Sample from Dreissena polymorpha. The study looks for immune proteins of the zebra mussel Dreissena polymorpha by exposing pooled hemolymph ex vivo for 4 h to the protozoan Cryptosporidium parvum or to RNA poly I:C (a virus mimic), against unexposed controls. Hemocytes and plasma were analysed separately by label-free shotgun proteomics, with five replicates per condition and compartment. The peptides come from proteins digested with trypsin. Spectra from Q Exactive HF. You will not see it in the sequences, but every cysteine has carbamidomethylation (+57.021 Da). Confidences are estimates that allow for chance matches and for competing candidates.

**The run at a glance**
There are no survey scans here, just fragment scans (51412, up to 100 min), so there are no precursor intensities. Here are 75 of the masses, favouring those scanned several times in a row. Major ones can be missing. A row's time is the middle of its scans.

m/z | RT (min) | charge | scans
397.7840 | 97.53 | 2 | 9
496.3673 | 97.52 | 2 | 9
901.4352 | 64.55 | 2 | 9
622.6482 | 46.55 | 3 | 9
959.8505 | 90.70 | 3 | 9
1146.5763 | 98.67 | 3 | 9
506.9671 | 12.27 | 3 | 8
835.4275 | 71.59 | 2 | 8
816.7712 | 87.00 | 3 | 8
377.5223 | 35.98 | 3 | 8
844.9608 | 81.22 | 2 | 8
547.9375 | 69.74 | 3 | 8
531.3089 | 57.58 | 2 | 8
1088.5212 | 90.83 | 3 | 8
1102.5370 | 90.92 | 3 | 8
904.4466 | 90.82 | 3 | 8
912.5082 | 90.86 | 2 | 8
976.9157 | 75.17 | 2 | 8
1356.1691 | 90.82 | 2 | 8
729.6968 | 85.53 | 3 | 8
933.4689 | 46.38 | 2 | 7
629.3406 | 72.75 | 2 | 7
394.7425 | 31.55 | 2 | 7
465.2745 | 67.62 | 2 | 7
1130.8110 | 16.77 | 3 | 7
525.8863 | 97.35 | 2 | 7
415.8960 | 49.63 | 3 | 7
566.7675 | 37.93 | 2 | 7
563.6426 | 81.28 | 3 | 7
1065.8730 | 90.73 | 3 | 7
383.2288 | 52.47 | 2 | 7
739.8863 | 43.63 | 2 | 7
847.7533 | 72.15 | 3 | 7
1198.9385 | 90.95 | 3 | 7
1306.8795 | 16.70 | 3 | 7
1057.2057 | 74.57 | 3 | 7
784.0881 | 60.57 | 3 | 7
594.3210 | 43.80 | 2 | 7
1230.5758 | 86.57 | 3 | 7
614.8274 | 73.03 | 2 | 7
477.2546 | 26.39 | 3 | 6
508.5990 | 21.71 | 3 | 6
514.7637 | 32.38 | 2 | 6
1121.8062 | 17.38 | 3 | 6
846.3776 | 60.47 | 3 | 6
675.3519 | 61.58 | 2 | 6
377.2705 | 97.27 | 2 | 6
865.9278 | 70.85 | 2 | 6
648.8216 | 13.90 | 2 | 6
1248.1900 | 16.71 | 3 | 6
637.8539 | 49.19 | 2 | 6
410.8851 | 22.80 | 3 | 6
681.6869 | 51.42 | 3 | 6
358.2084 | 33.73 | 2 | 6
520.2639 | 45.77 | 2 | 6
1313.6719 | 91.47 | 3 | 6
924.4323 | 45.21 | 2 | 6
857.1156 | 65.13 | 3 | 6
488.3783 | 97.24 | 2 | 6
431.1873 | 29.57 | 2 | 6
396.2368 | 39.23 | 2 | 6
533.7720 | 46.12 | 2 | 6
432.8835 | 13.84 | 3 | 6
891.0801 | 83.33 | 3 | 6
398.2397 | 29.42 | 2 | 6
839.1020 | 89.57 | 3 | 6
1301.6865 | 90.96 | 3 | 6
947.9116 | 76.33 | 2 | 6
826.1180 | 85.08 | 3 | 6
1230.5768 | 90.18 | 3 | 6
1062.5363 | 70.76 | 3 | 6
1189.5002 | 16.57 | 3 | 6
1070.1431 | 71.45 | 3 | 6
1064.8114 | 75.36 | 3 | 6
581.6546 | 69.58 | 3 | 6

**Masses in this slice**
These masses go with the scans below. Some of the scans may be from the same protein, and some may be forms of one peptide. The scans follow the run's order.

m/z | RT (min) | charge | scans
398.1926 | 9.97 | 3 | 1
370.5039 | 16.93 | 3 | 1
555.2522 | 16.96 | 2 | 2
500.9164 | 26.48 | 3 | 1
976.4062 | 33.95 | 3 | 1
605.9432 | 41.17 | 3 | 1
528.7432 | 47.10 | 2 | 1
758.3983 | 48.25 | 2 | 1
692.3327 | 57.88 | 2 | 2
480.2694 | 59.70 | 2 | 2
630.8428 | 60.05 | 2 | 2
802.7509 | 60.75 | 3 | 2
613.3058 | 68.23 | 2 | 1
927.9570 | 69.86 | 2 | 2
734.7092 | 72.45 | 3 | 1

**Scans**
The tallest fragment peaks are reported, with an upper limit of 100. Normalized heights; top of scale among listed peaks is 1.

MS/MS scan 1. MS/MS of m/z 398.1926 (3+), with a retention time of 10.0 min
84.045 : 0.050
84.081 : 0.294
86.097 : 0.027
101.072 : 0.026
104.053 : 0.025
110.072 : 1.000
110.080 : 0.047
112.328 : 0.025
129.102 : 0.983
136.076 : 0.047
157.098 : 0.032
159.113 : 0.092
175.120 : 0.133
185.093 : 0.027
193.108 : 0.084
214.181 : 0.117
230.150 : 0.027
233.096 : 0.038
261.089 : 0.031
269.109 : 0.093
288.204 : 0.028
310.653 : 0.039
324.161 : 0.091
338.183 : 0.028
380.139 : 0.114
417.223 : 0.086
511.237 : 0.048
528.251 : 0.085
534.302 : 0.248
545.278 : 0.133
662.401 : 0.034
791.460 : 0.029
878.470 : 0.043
Sequence: HMELHQQNR (prob. 99%)
From: C2H2-type domain-containing protein (DPMN_117238, A0A9D4KQ92)
Identified fragments: y1+ at 175.120 | y3+ at 417.223 | y4+ at 545.278 | y8++ at 528.251 | b2+ at 269.109 | b4+ at 511.237 | b3-H2O+ at 380.139 | int. ME-CO at 233.096 | int. ME at 261.089 | imm. E-H2O at 84.045 | imm. L/I at 86.097 | imm. Q at 101.072 | imm. M at 104.053 | imm. H at 110.072

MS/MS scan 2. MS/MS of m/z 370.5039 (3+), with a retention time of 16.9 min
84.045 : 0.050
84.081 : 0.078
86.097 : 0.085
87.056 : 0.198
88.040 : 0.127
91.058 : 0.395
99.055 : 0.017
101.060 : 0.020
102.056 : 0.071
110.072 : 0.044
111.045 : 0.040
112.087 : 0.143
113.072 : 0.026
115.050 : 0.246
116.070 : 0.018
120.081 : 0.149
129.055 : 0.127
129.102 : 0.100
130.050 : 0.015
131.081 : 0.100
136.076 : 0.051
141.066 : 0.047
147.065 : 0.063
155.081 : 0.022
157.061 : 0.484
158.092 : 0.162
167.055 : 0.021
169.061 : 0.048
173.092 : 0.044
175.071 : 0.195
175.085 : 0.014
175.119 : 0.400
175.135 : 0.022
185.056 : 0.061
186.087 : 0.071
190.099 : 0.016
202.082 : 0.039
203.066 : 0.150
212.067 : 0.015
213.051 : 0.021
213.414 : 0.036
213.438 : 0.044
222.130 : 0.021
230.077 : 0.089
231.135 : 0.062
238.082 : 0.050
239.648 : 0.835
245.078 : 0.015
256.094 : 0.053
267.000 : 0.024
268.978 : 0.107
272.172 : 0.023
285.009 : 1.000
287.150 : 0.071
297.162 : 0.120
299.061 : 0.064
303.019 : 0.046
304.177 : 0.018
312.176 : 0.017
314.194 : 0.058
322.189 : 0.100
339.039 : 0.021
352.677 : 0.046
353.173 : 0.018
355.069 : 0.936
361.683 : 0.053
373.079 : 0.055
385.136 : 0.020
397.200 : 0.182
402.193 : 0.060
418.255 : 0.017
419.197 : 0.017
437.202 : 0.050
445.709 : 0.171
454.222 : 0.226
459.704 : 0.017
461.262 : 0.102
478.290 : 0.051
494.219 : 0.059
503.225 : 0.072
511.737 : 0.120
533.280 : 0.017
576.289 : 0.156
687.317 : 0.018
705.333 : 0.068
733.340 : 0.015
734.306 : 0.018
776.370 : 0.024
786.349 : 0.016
Sequence: SDNAEDFRR (prob. 99%)
From: Dynamin N-terminal domain-containing protein (DPMN_169964, A0A9D4DVC2)
Identified fragments: y1+ at 175.119 | y3+ at 478.290 | y3++ at 239.648 | y4++ at 297.162 | y5++ at 361.683 | y6++ at 397.200 | y7++ at 454.222 | y8++ at 511.737 | b2+ at 203.066 | y1-NH3+ at 158.092 | y2-NH3+ at 314.194 | y3-NH3+ at 461.262 | y3-NH3++ at 231.135 | y4-NH3+ at 576.289 | y5-NH3+ at 705.333 | y5-H2O++ at 352.677 | y5-NH3++ at 353.173 | y6-NH3+ at 776.370 | y7-NH3++ at 445.709 | y8-NH3++ at 503.225 | b2-H2O+ at 185.056 | a2+ at 175.071 | imm. E-H2O at 84.045 | imm. N at 87.056 | imm. D at 88.040 | imm. E at 102.056 | imm. R-NH3 at 112.087 | imm. F at 120.081

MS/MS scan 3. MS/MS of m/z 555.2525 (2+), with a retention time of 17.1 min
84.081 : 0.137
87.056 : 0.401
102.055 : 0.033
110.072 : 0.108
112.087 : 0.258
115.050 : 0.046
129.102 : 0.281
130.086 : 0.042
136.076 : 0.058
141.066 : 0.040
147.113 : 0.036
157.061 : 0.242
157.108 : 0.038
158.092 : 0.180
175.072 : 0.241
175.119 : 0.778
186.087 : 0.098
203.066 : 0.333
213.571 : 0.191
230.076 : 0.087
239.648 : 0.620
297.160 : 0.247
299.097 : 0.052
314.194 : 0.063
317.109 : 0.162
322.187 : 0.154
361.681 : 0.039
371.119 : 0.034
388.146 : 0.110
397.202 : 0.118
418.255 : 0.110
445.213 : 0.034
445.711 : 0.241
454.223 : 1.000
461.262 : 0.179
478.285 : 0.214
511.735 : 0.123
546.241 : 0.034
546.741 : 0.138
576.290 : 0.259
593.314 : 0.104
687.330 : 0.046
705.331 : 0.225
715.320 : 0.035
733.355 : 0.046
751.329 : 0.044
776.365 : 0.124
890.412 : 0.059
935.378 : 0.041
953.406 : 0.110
The same neutral mass as scan 2, in a different charge state and at about the same time. Shared peaks include scan 2's b2+, y1+, y3+, y4++, y5++, y6++, y7++ and y8++.
Sequence: SDNAEDFRR (prob. 99%)
From: Dynamin N-terminal domain-containing protein (DPMN_169964, A0A9D4DVC2)
Identified fragments: y1+ at 175.119 | y3+ at 478.285 | y4+ at 593.314 | y4++ at 297.160 | y5++ at 361.681 | y6++ at 397.202 | y7++ at 454.223 | y8++ at 511.735 | b2+ at 203.066 | b3+ at 317.109 | b4+ at 388.146 | b8+ at 935.378 | y1-H2O+ at 157.108 | y1-NH3+ at 158.092 | y2-NH3+ at 314.194 | y3-NH3+ at 461.262 | y4-NH3+ at 576.290 | y5-NH3+ at 705.331 | y6-NH3+ at 776.365 | y7-NH3+ at 890.412 | y7-H2O++ at 445.213 | y7-NH3++ at 445.711 | b3-H2O+ at 299.097 | b4-NH3+ at 371.119 | a2+ at 175.072 | prec-H2O++ at 546.241 | prec-NH3++ at 546.741 | int. NA at 186.087 | int. DN at 230.076 | imm. N at 87.056 | imm. E at 102.055 | imm. R-NH3 at 112.087

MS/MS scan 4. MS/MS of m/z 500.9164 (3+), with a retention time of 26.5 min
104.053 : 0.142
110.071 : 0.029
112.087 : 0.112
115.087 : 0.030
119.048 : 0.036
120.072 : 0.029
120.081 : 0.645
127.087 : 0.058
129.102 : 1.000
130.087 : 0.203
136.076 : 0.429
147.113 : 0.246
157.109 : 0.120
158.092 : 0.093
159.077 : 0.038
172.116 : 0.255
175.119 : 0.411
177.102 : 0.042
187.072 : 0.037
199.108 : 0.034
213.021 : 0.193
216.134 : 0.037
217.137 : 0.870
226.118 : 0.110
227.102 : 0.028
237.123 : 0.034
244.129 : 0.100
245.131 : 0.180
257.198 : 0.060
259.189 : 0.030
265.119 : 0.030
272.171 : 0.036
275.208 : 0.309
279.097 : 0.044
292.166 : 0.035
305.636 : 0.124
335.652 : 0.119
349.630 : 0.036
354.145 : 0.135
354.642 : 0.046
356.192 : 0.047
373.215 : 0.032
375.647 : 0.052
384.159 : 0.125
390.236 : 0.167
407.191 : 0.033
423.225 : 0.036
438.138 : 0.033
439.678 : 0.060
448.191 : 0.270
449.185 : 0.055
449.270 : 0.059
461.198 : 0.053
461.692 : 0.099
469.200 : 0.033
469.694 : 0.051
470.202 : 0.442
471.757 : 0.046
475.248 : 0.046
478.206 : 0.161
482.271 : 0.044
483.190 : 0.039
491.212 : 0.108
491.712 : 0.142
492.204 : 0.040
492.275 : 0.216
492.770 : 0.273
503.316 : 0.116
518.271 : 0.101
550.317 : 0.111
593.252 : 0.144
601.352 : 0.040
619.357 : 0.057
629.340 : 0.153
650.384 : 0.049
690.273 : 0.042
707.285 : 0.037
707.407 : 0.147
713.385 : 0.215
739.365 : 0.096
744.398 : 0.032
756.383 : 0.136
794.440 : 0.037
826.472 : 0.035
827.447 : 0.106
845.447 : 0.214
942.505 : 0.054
Sequence: KYDADNSGFLDKK (prob. 99%)
From: EF-hand domain-containing protein (DPMN_092318, A0A9D4R020)
Identified fragments: y1+ at 147.113 | y2+ at 275.208 | y3+ at 390.236 | y4+ at 503.316 | y5+ at 650.384 | y6+ at 707.407 | y7+ at 794.440 | b2+ at 292.166 | b3+ at 407.191 | b5+ at 593.252 | y1-H2O+ at 129.102 | y1-NH3+ at 130.087 | y2-H2O+ at 257.198 | y3-NH3+ at 373.215 | b4-NH3+ at 461.198 | b6-NH3+ at 690.273 | imm. F at 120.081 | imm. Y at 136.076
Probably co-isolated: RPEVFPTR (2+), giving y1+ at 175.119 | b4+ at 482.271 | y5+ at 619.357 | b5+ at 629.340 | y7+ at 845.447

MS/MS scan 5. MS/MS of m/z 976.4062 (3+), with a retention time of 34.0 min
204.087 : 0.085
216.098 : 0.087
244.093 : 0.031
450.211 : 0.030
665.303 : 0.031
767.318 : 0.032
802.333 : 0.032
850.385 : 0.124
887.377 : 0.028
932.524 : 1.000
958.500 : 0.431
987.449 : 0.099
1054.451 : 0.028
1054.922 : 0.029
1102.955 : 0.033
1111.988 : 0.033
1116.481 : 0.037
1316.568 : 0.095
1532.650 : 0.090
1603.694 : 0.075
Sequence: SSSQENANSCSGLASEAEEHGQSQSMGR with an M+2 precursor (prob. 85%)
From: 2'-phosphotransferase (DPMN_099354, A0A9D4LDW4)
Identified fragments: y4+ at 450.211 | y6+ at 665.303 | y8+ at 850.385 | y9+ at 987.449 | y10+ at 1116.481 | y12+ at 1316.568 | y14+ at 1532.650 | y15+ at 1603.694 | y15++ at 802.333 | y20++ at 1054.451 | y21-NH3++ at 1102.955 | b3-H2O+ at 244.093

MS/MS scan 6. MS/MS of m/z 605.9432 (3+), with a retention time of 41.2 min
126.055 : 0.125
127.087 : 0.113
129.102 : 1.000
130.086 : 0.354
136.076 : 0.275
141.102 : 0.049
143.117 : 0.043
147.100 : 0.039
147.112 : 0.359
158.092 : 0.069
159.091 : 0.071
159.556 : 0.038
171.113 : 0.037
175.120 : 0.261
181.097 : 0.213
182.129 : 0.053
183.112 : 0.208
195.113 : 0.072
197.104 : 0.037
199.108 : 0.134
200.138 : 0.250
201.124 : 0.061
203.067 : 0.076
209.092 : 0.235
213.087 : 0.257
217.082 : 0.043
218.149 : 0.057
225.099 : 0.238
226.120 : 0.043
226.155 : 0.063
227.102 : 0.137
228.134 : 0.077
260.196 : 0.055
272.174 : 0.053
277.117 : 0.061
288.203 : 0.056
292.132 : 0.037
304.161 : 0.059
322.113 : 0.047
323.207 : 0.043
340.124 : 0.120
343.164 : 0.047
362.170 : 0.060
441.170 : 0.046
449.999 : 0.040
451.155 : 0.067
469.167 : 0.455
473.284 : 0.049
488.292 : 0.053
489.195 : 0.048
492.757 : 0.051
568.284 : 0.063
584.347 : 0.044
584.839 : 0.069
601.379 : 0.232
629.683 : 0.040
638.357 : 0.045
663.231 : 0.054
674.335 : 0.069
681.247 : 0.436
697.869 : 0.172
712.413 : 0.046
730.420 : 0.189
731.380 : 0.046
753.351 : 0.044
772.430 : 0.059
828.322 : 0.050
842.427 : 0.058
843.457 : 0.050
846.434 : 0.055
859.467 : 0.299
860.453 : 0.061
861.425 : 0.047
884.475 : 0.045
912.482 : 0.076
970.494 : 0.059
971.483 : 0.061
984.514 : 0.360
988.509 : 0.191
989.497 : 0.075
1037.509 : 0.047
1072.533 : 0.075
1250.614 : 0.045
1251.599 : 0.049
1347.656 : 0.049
Sequence: HSDEPDFEEEIRNAK (prob. 99%)
From: C2H2-type domain-containing protein (DPMN_117238, A0A9D4KQ92)
Identified fragments: y1+ at 147.112 | y2+ at 218.149 | y4+ at 488.292 | y5+ at 601.379 | y6+ at 730.420 | y7+ at 859.467 | y8+ at 988.509 | y9++ at 568.284 | y10+ at 1250.614 | y11+ at 1347.656 | y11++ at 674.335 | b2+ at 225.099 | b3+ at 340.124 | b4+ at 469.167 | b6+ at 681.247 | b7+ at 828.322 | y1-H2O+ at 129.102 | y1-NH3+ at 130.086 | y2-H2O+ at 200.138 | y2-NH3+ at 201.124 | y5-NH3+ at 584.347 | y6-H2O+ at 712.413 | y7-NH3+ at 842.427 | y8-H2O+ at 970.494 | y8-NH3+ at 971.483 | b3-H2O+ at 322.113 | b4-H2O+ at 451.155 | b6-H2O+ at 663.231 | a2+ at 197.104 | a4+ at 441.170 | int. EPDF at 489.195

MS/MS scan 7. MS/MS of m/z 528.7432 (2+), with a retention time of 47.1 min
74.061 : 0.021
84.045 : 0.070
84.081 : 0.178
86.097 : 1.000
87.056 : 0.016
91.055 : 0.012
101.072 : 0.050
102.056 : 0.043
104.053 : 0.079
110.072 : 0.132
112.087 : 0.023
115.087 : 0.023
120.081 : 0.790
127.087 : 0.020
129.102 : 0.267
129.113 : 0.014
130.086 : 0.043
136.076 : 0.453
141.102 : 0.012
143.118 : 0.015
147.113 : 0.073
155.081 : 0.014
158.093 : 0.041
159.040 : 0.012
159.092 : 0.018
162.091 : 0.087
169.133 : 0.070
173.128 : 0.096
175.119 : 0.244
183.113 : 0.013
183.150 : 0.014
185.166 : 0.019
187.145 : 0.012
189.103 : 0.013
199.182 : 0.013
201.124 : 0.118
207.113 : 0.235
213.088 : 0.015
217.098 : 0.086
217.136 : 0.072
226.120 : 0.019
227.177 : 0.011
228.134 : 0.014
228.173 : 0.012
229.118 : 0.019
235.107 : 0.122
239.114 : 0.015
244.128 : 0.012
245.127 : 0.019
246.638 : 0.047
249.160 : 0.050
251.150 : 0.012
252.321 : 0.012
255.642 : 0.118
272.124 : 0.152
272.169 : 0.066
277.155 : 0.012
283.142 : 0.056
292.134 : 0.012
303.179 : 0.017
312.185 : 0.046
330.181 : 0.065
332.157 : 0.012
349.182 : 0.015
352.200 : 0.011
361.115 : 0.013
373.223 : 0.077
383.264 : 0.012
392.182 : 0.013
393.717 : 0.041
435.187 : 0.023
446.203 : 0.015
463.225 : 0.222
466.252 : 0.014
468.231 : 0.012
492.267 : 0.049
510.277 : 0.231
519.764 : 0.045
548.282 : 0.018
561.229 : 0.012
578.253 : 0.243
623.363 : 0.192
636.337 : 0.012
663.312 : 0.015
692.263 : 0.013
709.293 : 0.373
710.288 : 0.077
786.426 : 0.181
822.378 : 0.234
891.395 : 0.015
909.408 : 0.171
Sequence: FSLMDNSSR (prob. 99%)
From: EF-hand domain-containing protein (DPMN_092318, A0A9D4R020)
Identified fragments: y1+ at 175.119 | y3+ at 349.182 | y4+ at 463.225 | y5+ at 578.253 | y6+ at 709.293 | y7+ at 822.378 | y8+ at 909.408 | b2+ at 235.107 | y1-NH3+ at 158.093 | y2-NH3+ at 245.127 | y3-NH3+ at 332.157 | y4-NH3+ at 446.203 | y5-NH3+ at 561.229 | y6-NH3+ at 692.263 | y8-H2O+ at 891.395 | b2-H2O+ at 217.098 | b3-H2O+ at 330.181 | a2+ at 207.113 | int. SL-CO at 173.128 | int. SL-H2O at 183.113 | int. SL at 201.124 | int. MDN at 361.115 | imm. L/I at 86.097 | imm. N at 87.056 | imm. M at 104.053 | imm. R-NH3 at 112.087 | imm. F at 120.081 | imm. R at 129.113

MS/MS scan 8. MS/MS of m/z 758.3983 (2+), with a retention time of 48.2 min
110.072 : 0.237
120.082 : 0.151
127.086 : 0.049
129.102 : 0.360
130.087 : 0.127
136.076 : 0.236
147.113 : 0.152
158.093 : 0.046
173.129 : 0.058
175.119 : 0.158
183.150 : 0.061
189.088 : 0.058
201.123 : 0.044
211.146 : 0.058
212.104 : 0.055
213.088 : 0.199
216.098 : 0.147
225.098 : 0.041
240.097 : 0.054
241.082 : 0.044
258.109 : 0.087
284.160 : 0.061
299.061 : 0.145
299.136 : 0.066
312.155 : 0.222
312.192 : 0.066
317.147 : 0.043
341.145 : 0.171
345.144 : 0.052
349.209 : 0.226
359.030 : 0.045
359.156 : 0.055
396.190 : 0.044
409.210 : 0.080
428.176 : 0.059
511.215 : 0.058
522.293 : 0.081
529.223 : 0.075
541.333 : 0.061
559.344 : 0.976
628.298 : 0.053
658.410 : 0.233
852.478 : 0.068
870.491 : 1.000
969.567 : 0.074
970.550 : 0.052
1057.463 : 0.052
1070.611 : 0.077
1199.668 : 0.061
Sequence: TSQETVPDVPITTK (prob. 99%)
From: 2'-phosphotransferase (DPMN_099354, A0A9D4LDW4)
Identified fragments: y1+ at 147.113 | y3+ at 349.209 | y5+ at 559.344 | y6+ at 658.410 | y8+ at 870.491 | y9+ at 969.567 | y10+ at 1070.611 | y11+ at 1199.668 | b2+ at 189.088 | b3+ at 317.147 | y1-H2O+ at 129.102 | y1-NH3+ at 130.087 | y5-H2O+ at 541.333 | y8-H2O+ at 852.478 | b3-H2O+ at 299.136 | b4-H2O+ at 428.176 | b5-H2O+ at 529.223 | b6-H2O+ at 628.298 | int. TV-CO at 173.129 | int. PI-CO at 183.150 | int. TV at 201.123 | int. PI at 211.146 | int. PD at 213.088 | int. SQ at 216.098 | int. QE-H2O at 240.097 | int. QE at 258.109 | int. VPD at 312.155 | int. PIT at 312.192 | int. QET-H2O at 341.145 | int. SQE at 345.144 | int. QET at 359.156 | int. PDVP at 409.210 | int. PDVPI at 522.293

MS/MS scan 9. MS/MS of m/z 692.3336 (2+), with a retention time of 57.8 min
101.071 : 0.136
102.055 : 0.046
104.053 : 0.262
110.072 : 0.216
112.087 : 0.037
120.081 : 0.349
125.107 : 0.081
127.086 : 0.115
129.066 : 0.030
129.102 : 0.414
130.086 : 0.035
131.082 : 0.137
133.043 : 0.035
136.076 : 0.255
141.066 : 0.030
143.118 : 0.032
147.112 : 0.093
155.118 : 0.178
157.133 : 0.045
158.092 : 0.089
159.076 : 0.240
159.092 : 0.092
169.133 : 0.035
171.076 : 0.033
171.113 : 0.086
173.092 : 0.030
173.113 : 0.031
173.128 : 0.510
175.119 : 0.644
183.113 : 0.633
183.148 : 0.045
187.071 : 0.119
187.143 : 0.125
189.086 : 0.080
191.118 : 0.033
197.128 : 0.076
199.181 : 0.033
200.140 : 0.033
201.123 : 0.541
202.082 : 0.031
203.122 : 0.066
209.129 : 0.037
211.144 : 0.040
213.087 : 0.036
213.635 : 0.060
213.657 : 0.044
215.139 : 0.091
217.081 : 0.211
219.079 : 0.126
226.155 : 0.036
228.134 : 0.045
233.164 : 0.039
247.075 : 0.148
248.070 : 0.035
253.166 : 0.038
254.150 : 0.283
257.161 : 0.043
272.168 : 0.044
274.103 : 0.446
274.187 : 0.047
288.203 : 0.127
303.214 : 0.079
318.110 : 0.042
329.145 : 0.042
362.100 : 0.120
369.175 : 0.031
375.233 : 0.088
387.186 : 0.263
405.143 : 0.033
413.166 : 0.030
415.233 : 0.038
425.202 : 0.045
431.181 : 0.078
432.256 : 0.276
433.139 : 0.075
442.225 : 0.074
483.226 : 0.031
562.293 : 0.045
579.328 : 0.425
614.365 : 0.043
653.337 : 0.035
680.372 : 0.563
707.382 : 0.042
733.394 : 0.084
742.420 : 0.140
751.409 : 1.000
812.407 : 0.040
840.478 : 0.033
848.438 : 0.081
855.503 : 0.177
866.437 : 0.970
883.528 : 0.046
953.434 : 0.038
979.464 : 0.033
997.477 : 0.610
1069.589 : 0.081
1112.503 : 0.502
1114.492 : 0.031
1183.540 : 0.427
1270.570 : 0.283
Sequence: unassigned

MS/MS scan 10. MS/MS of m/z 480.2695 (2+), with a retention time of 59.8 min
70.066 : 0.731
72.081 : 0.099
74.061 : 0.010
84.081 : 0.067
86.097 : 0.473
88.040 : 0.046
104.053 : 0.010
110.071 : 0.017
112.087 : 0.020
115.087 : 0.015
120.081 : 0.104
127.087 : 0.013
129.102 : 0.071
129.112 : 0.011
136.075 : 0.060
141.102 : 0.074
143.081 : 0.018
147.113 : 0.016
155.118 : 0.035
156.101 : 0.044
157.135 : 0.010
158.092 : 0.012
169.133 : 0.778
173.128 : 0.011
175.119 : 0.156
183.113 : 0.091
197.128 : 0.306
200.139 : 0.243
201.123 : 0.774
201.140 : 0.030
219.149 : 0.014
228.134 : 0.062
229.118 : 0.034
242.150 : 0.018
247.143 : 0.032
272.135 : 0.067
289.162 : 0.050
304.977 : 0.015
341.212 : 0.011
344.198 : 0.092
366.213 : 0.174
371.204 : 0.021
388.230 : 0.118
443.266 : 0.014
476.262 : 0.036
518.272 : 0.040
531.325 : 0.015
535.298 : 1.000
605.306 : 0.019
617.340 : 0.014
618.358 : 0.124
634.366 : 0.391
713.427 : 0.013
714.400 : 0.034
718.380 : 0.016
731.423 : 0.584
Sequence: DIPVFVNR (prob. 99%)
From: Transmembrane 9 superfamily member (DPMN_138127, A0A9D4JH00)
Identified fragments: y1+ at 175.119 | y2+ at 289.162 | y3+ at 388.230 | y4+ at 535.298 | y5+ at 634.366 | y6+ at 731.423 | y6++ at 366.213 | b2+ at 229.118 | y1-NH3+ at 158.092 | y2-NH3+ at 272.135 | y3-NH3+ at 371.204 | y4-NH3+ at 518.272 | y5-NH3+ at 617.340 | a1+ at 88.040 | a2+ at 201.123 | int. PV-CO at 169.133 | int. PV at 197.128 | int. VF-CO at 219.149 | int. VF at 247.143 | int. PVF at 344.198 | int. PVFV at 443.266 | imm. P at 70.066 | imm. V at 72.081 | imm. L/I at 86.097 | imm. R-NH3 at 112.087 | imm. F at 120.081 | imm. R at 129.112

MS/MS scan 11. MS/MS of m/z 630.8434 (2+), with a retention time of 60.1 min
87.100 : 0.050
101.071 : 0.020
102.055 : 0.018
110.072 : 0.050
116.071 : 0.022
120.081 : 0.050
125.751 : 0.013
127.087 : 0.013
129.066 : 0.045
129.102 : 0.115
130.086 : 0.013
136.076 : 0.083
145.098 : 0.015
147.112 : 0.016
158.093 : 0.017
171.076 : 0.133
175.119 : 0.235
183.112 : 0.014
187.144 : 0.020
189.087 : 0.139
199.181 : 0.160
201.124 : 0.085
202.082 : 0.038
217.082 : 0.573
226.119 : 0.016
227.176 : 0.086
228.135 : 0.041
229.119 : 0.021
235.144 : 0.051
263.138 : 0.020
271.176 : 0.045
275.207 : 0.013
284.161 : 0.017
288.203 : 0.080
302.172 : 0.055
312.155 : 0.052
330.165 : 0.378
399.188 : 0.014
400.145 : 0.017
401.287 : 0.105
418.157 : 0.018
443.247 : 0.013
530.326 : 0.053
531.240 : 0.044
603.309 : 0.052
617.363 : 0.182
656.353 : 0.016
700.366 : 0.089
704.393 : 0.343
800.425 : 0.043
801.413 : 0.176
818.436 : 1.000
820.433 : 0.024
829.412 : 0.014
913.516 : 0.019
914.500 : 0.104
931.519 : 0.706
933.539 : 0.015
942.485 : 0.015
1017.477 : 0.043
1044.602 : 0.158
Sequence: TDILNSSEIIR (prob. 99%)
From: Dynamin N-terminal domain-containing protein (DPMN_169964, A0A9D4DVC2)
Identified fragments: y1+ at 175.119 | y2+ at 288.203 | y3+ at 401.287 | y4+ at 530.326 | y5+ at 617.363 | y6+ at 704.393 | y7+ at 818.436 | y8+ at 931.519 | y9+ at 1044.602 | b2+ at 217.082 | b3+ at 330.165 | b4+ at 443.247 | y1-NH3+ at 158.093 | y2-NH3+ at 271.176 | y7-H2O+ at 800.425 | y7-NH3+ at 801.413 | y8-H2O+ at 913.516 | y8-NH3+ at 914.500 | b3-H2O+ at 312.155 | a2+ at 189.087 | a3+ at 302.172 | int. IL-CO at 199.181 | int. DI-CO at 201.124 | int. NS at 202.082 | int. IL at 227.176 | int. LN at 228.135 | int. DI at 229.119 | int. NSSE at 418.157 | imm. E at 102.055

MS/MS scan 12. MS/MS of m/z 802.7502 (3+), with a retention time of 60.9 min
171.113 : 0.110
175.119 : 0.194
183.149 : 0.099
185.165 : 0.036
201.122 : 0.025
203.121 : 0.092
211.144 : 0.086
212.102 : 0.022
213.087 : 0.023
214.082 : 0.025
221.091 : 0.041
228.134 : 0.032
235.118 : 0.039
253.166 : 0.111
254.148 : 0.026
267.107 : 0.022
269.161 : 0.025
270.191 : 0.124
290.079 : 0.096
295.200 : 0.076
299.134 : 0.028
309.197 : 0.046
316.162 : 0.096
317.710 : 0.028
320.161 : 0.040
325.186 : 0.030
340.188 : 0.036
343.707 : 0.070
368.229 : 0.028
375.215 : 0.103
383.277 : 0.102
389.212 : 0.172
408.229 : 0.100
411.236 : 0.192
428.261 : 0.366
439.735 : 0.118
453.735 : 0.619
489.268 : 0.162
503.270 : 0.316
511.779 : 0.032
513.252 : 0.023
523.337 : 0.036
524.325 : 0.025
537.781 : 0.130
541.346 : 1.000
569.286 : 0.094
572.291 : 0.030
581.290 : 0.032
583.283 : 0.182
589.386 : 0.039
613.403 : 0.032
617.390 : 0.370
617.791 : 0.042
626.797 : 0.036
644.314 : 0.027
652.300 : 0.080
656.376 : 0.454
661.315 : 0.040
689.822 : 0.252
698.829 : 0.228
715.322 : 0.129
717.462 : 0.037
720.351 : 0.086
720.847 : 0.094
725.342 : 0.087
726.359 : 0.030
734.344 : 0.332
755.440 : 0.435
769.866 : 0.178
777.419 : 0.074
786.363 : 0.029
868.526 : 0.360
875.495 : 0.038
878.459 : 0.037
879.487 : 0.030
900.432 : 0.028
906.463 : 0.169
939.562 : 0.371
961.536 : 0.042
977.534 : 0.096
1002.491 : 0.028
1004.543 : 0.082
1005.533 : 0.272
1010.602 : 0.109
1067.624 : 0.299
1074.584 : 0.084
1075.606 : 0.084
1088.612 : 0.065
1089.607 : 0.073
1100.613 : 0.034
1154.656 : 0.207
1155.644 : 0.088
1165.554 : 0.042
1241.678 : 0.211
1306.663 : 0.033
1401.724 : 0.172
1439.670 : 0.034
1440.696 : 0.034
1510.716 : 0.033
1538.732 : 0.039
Sequence: unassigned

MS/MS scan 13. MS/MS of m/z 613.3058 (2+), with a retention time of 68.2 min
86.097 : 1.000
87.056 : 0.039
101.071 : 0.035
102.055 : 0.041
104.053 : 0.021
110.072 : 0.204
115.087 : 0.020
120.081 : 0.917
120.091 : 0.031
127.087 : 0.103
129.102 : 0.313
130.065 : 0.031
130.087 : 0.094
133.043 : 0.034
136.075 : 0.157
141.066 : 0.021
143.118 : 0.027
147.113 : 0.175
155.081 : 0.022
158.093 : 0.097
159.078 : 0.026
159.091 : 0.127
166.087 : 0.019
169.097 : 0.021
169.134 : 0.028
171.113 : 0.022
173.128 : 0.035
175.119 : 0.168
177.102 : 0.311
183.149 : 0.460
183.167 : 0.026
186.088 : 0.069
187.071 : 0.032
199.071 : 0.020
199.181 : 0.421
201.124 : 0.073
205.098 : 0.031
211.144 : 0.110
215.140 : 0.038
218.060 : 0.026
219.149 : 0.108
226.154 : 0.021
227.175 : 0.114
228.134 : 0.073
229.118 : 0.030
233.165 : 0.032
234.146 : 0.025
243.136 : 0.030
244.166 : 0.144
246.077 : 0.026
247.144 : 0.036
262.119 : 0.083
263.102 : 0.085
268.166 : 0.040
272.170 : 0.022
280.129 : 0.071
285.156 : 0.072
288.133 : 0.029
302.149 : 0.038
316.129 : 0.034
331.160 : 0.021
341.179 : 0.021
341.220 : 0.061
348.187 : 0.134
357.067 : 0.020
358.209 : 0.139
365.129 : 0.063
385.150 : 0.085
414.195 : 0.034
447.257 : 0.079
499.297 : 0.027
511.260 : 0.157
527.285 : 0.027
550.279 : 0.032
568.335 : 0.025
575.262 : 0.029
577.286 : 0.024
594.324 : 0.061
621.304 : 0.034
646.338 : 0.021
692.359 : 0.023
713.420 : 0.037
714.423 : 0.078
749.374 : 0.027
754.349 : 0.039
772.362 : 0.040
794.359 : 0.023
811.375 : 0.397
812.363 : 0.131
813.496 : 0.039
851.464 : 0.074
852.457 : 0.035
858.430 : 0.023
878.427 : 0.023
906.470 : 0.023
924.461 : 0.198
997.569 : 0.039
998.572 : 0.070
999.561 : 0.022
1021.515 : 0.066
Sequence: GFPLGCFVNSK (prob. 99%)
From: Transmembrane 9 superfamily member (DPMN_138127, A0A9D4JH00)
Identified fragments: y1+ at 147.113 | y2+ at 234.146 | y3+ at 348.187 | y4+ at 447.257 | y5+ at 594.324 | y6+ at 754.349 | y7+ at 811.375 | y8+ at 924.461 | y9+ at 1021.515 | y9++ at 511.260 | b2+ at 205.098 | b3+ at 302.149 | b8+ at 878.427 | y1-H2O+ at 129.102 | y1-NH3+ at 130.087 | y3-NH3+ at 331.160 | y7-NH3+ at 794.359 | a2+ at 177.102 | int. LG-CO at 143.118 | int. LG at 171.113 | int. PL-CO at 183.149 | int. PL at 211.144 | int. GC at 218.060 | int. FV-CO at 219.149 | int. FV at 247.144 | int. PLG at 268.166 | int. GCF at 365.129 | int. PLGCF at 575.262 | imm. L/I at 86.097 | imm. N at 87.056 | imm. F at 120.081 | imm. C(cam) at 133.043

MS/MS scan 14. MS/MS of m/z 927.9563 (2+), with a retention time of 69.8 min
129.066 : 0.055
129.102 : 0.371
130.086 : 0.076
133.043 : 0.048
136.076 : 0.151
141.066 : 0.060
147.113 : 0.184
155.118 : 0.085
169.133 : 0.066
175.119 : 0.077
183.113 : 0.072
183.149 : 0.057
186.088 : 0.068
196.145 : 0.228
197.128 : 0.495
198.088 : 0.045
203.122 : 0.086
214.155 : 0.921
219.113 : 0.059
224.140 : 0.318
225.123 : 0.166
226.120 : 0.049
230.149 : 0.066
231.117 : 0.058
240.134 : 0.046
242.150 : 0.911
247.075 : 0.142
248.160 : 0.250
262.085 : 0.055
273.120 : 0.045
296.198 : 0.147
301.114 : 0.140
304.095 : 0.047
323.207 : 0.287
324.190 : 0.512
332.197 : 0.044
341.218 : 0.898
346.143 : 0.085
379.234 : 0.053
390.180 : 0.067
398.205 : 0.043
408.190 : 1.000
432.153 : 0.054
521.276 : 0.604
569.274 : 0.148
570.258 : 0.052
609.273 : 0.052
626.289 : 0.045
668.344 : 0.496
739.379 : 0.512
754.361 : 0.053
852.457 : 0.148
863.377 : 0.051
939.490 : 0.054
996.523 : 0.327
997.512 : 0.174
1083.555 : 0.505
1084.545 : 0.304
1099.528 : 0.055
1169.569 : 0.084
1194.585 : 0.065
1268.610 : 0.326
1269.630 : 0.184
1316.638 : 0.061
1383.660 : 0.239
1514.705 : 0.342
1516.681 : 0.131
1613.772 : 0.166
Sequence: QLVMDGQSGSIAFICTK (prob. 99%)
From: Dynamin N-terminal domain-containing protein (DPMN_169964, A0A9D4DVC2)
Identified fragments: y1+ at 147.113 | y2+ at 248.160 | y3+ at 408.190 | y4+ at 521.276 | y5+ at 668.344 | y6+ at 739.379 | y7+ at 852.457 | y8+ at 939.490 | y9+ at 996.523 | y10+ at 1083.555 | y12+ at 1268.610 | y13+ at 1383.660 | y14+ at 1514.705 | y15+ at 1613.772 | b2+ at 242.150 | b3+ at 341.218 | y1-H2O+ at 129.102 | y1-NH3+ at 130.086 | y2-H2O+ at 230.149 | y3-H2O+ at 390.180 | y11-NH3+ at 1194.585 | b2-H2O+ at 224.140 | b2-NH3+ at 225.123 | b3-H2O+ at 323.207 | b3-NH3+ at 324.190 | b5-H2O+ at 569.274 | b5-NH3+ at 570.258 | b6-H2O+ at 626.289 | b7-H2O+ at 754.361 | b11-NH3+ at 1099.528 | b12-H2O+ at 1169.569 | b13-H2O+ at 1316.638 | a2+ at 214.155 | int. GQ at 186.088 | int. VM-CO at 203.122 | int. AF at 219.113 | int. VM at 231.117 | int. MD at 247.075 | int. CT at 262.085 | int. GQS at 273.120 | int. DGQ at 301.114 | int. MDG at 304.095 | int. IAF at 332.197 | int. VMD at 346.143 | int. MDGQ at 432.153 | imm. C(cam) at 133.043

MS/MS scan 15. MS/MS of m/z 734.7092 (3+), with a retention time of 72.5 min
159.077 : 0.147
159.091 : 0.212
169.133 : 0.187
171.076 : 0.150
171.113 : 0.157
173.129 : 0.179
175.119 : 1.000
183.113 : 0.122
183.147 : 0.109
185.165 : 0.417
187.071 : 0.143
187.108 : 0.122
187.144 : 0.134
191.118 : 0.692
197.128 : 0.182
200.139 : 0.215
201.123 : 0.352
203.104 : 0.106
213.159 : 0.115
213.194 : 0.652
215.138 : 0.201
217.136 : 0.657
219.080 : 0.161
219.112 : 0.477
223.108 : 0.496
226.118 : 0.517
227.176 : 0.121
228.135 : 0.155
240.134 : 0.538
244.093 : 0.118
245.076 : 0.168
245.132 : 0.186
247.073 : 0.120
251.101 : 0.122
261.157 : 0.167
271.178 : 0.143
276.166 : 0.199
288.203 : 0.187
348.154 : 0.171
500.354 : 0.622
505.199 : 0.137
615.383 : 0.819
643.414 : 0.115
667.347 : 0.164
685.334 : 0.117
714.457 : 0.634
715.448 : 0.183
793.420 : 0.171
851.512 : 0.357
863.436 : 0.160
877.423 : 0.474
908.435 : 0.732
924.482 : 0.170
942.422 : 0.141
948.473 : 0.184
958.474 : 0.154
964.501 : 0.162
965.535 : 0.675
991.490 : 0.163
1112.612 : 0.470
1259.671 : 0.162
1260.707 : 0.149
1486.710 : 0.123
Sequence: FAEKDTSYFFNHVDLVIR with an M+1 precursor (prob. 99%)
From: Transmembrane 9 superfamily member (DPMN_138127, A0A9D4JH00)
Identified fragments: y1+ at 175.119 | y2+ at 288.203 | y4+ at 500.354 | y5+ at 615.383 | y6+ at 714.457 | y7+ at 851.512 | y8+ at 965.535 | y9+ at 1112.612 | y10+ at 1259.671 | y14++ at 863.436 | b2+ at 219.112 | b3+ at 348.154 | b8+ at 942.422 | y2-NH3+ at 271.178 | a2+ at 191.118

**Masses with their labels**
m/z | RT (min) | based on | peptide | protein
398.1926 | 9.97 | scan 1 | HMELHQQNR | C2H2-type domain-containing protein (A0A9D4KQ92)
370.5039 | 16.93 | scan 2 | SDNAEDFRR | Dynamin N-terminal domain-containing protein (A0A9D4DVC2)
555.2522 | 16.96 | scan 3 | SDNAEDFRR | Dynamin N-terminal domain-containing protein (A0A9D4DVC2)
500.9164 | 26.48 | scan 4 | KYDADNSGFLDKK | EF-hand domain-containing protein (A0A9D4R020)
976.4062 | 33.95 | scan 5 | SSSQENANSCSGLASEAEEHGQSQSMGR with an M+2 precursor | 2'-phosphotransferase (A0A9D4LDW4)
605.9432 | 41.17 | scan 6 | HSDEPDFEEEIRNAK | C2H2-type domain-containing protein (A0A9D4KQ92)
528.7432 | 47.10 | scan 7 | FSLMDNSSR | EF-hand domain-containing protein (A0A9D4R020)
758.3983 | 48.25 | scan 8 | TSQETVPDVPITTK | 2'-phosphotransferase (A0A9D4LDW4)
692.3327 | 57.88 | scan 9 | unknown | -
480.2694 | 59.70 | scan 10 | DIPVFVNR | Transmembrane 9 superfamily member (A0A9D4JH00)
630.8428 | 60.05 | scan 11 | TDILNSSEIIR | Dynamin N-terminal domain-containing protein (A0A9D4DVC2)
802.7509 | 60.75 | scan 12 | unknown | -
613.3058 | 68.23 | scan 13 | GFPLGCFVNSK | Transmembrane 9 superfamily member (A0A9D4JH00)
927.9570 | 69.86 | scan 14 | QLVMDGQSGSIAFICTK | Dynamin N-terminal domain-containing protein (A0A9D4DVC2)
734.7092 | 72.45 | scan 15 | FAEKDTSYFFNHVDLVIR with an M+1 precursor | Transmembrane 9 superfamily member (A0A9D4JH00)

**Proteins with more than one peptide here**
- Scans 1 and 6: 2 peptides of C2H2-type domain-containing protein (DPMN_117238, A0A9D4KQ92). These scans cover residues 487-501 and 534-542 of its 837 residues.
- Scans 2, 3, 11 and 14: 3 peptides of Dynamin N-terminal domain-containing protein (DPMN_169964, A0A9D4DVC2). These scans cover residues 206-214 and 308-335 of its 767 residues.
- Scans 4 and 7: 2 peptides of EF-hand domain-containing protein (DPMN_092318, A0A9D4R020). These scans cover residues 21-33 and 80-88 of its 158 residues.
- Scans 5 and 8: 2 peptides of 2'-phosphotransferase (DPMN_099354, A0A9D4LDW4). These scans cover residues 19-46 and 522-535 of its 802 residues.
- Scans 10, 13 and 15: 3 peptides of Transmembrane 9 superfamily member (DPMN_138127, A0A9D4JH00). These scans cover residues 40-47, 159-169 and 182-199 of its 654 residues.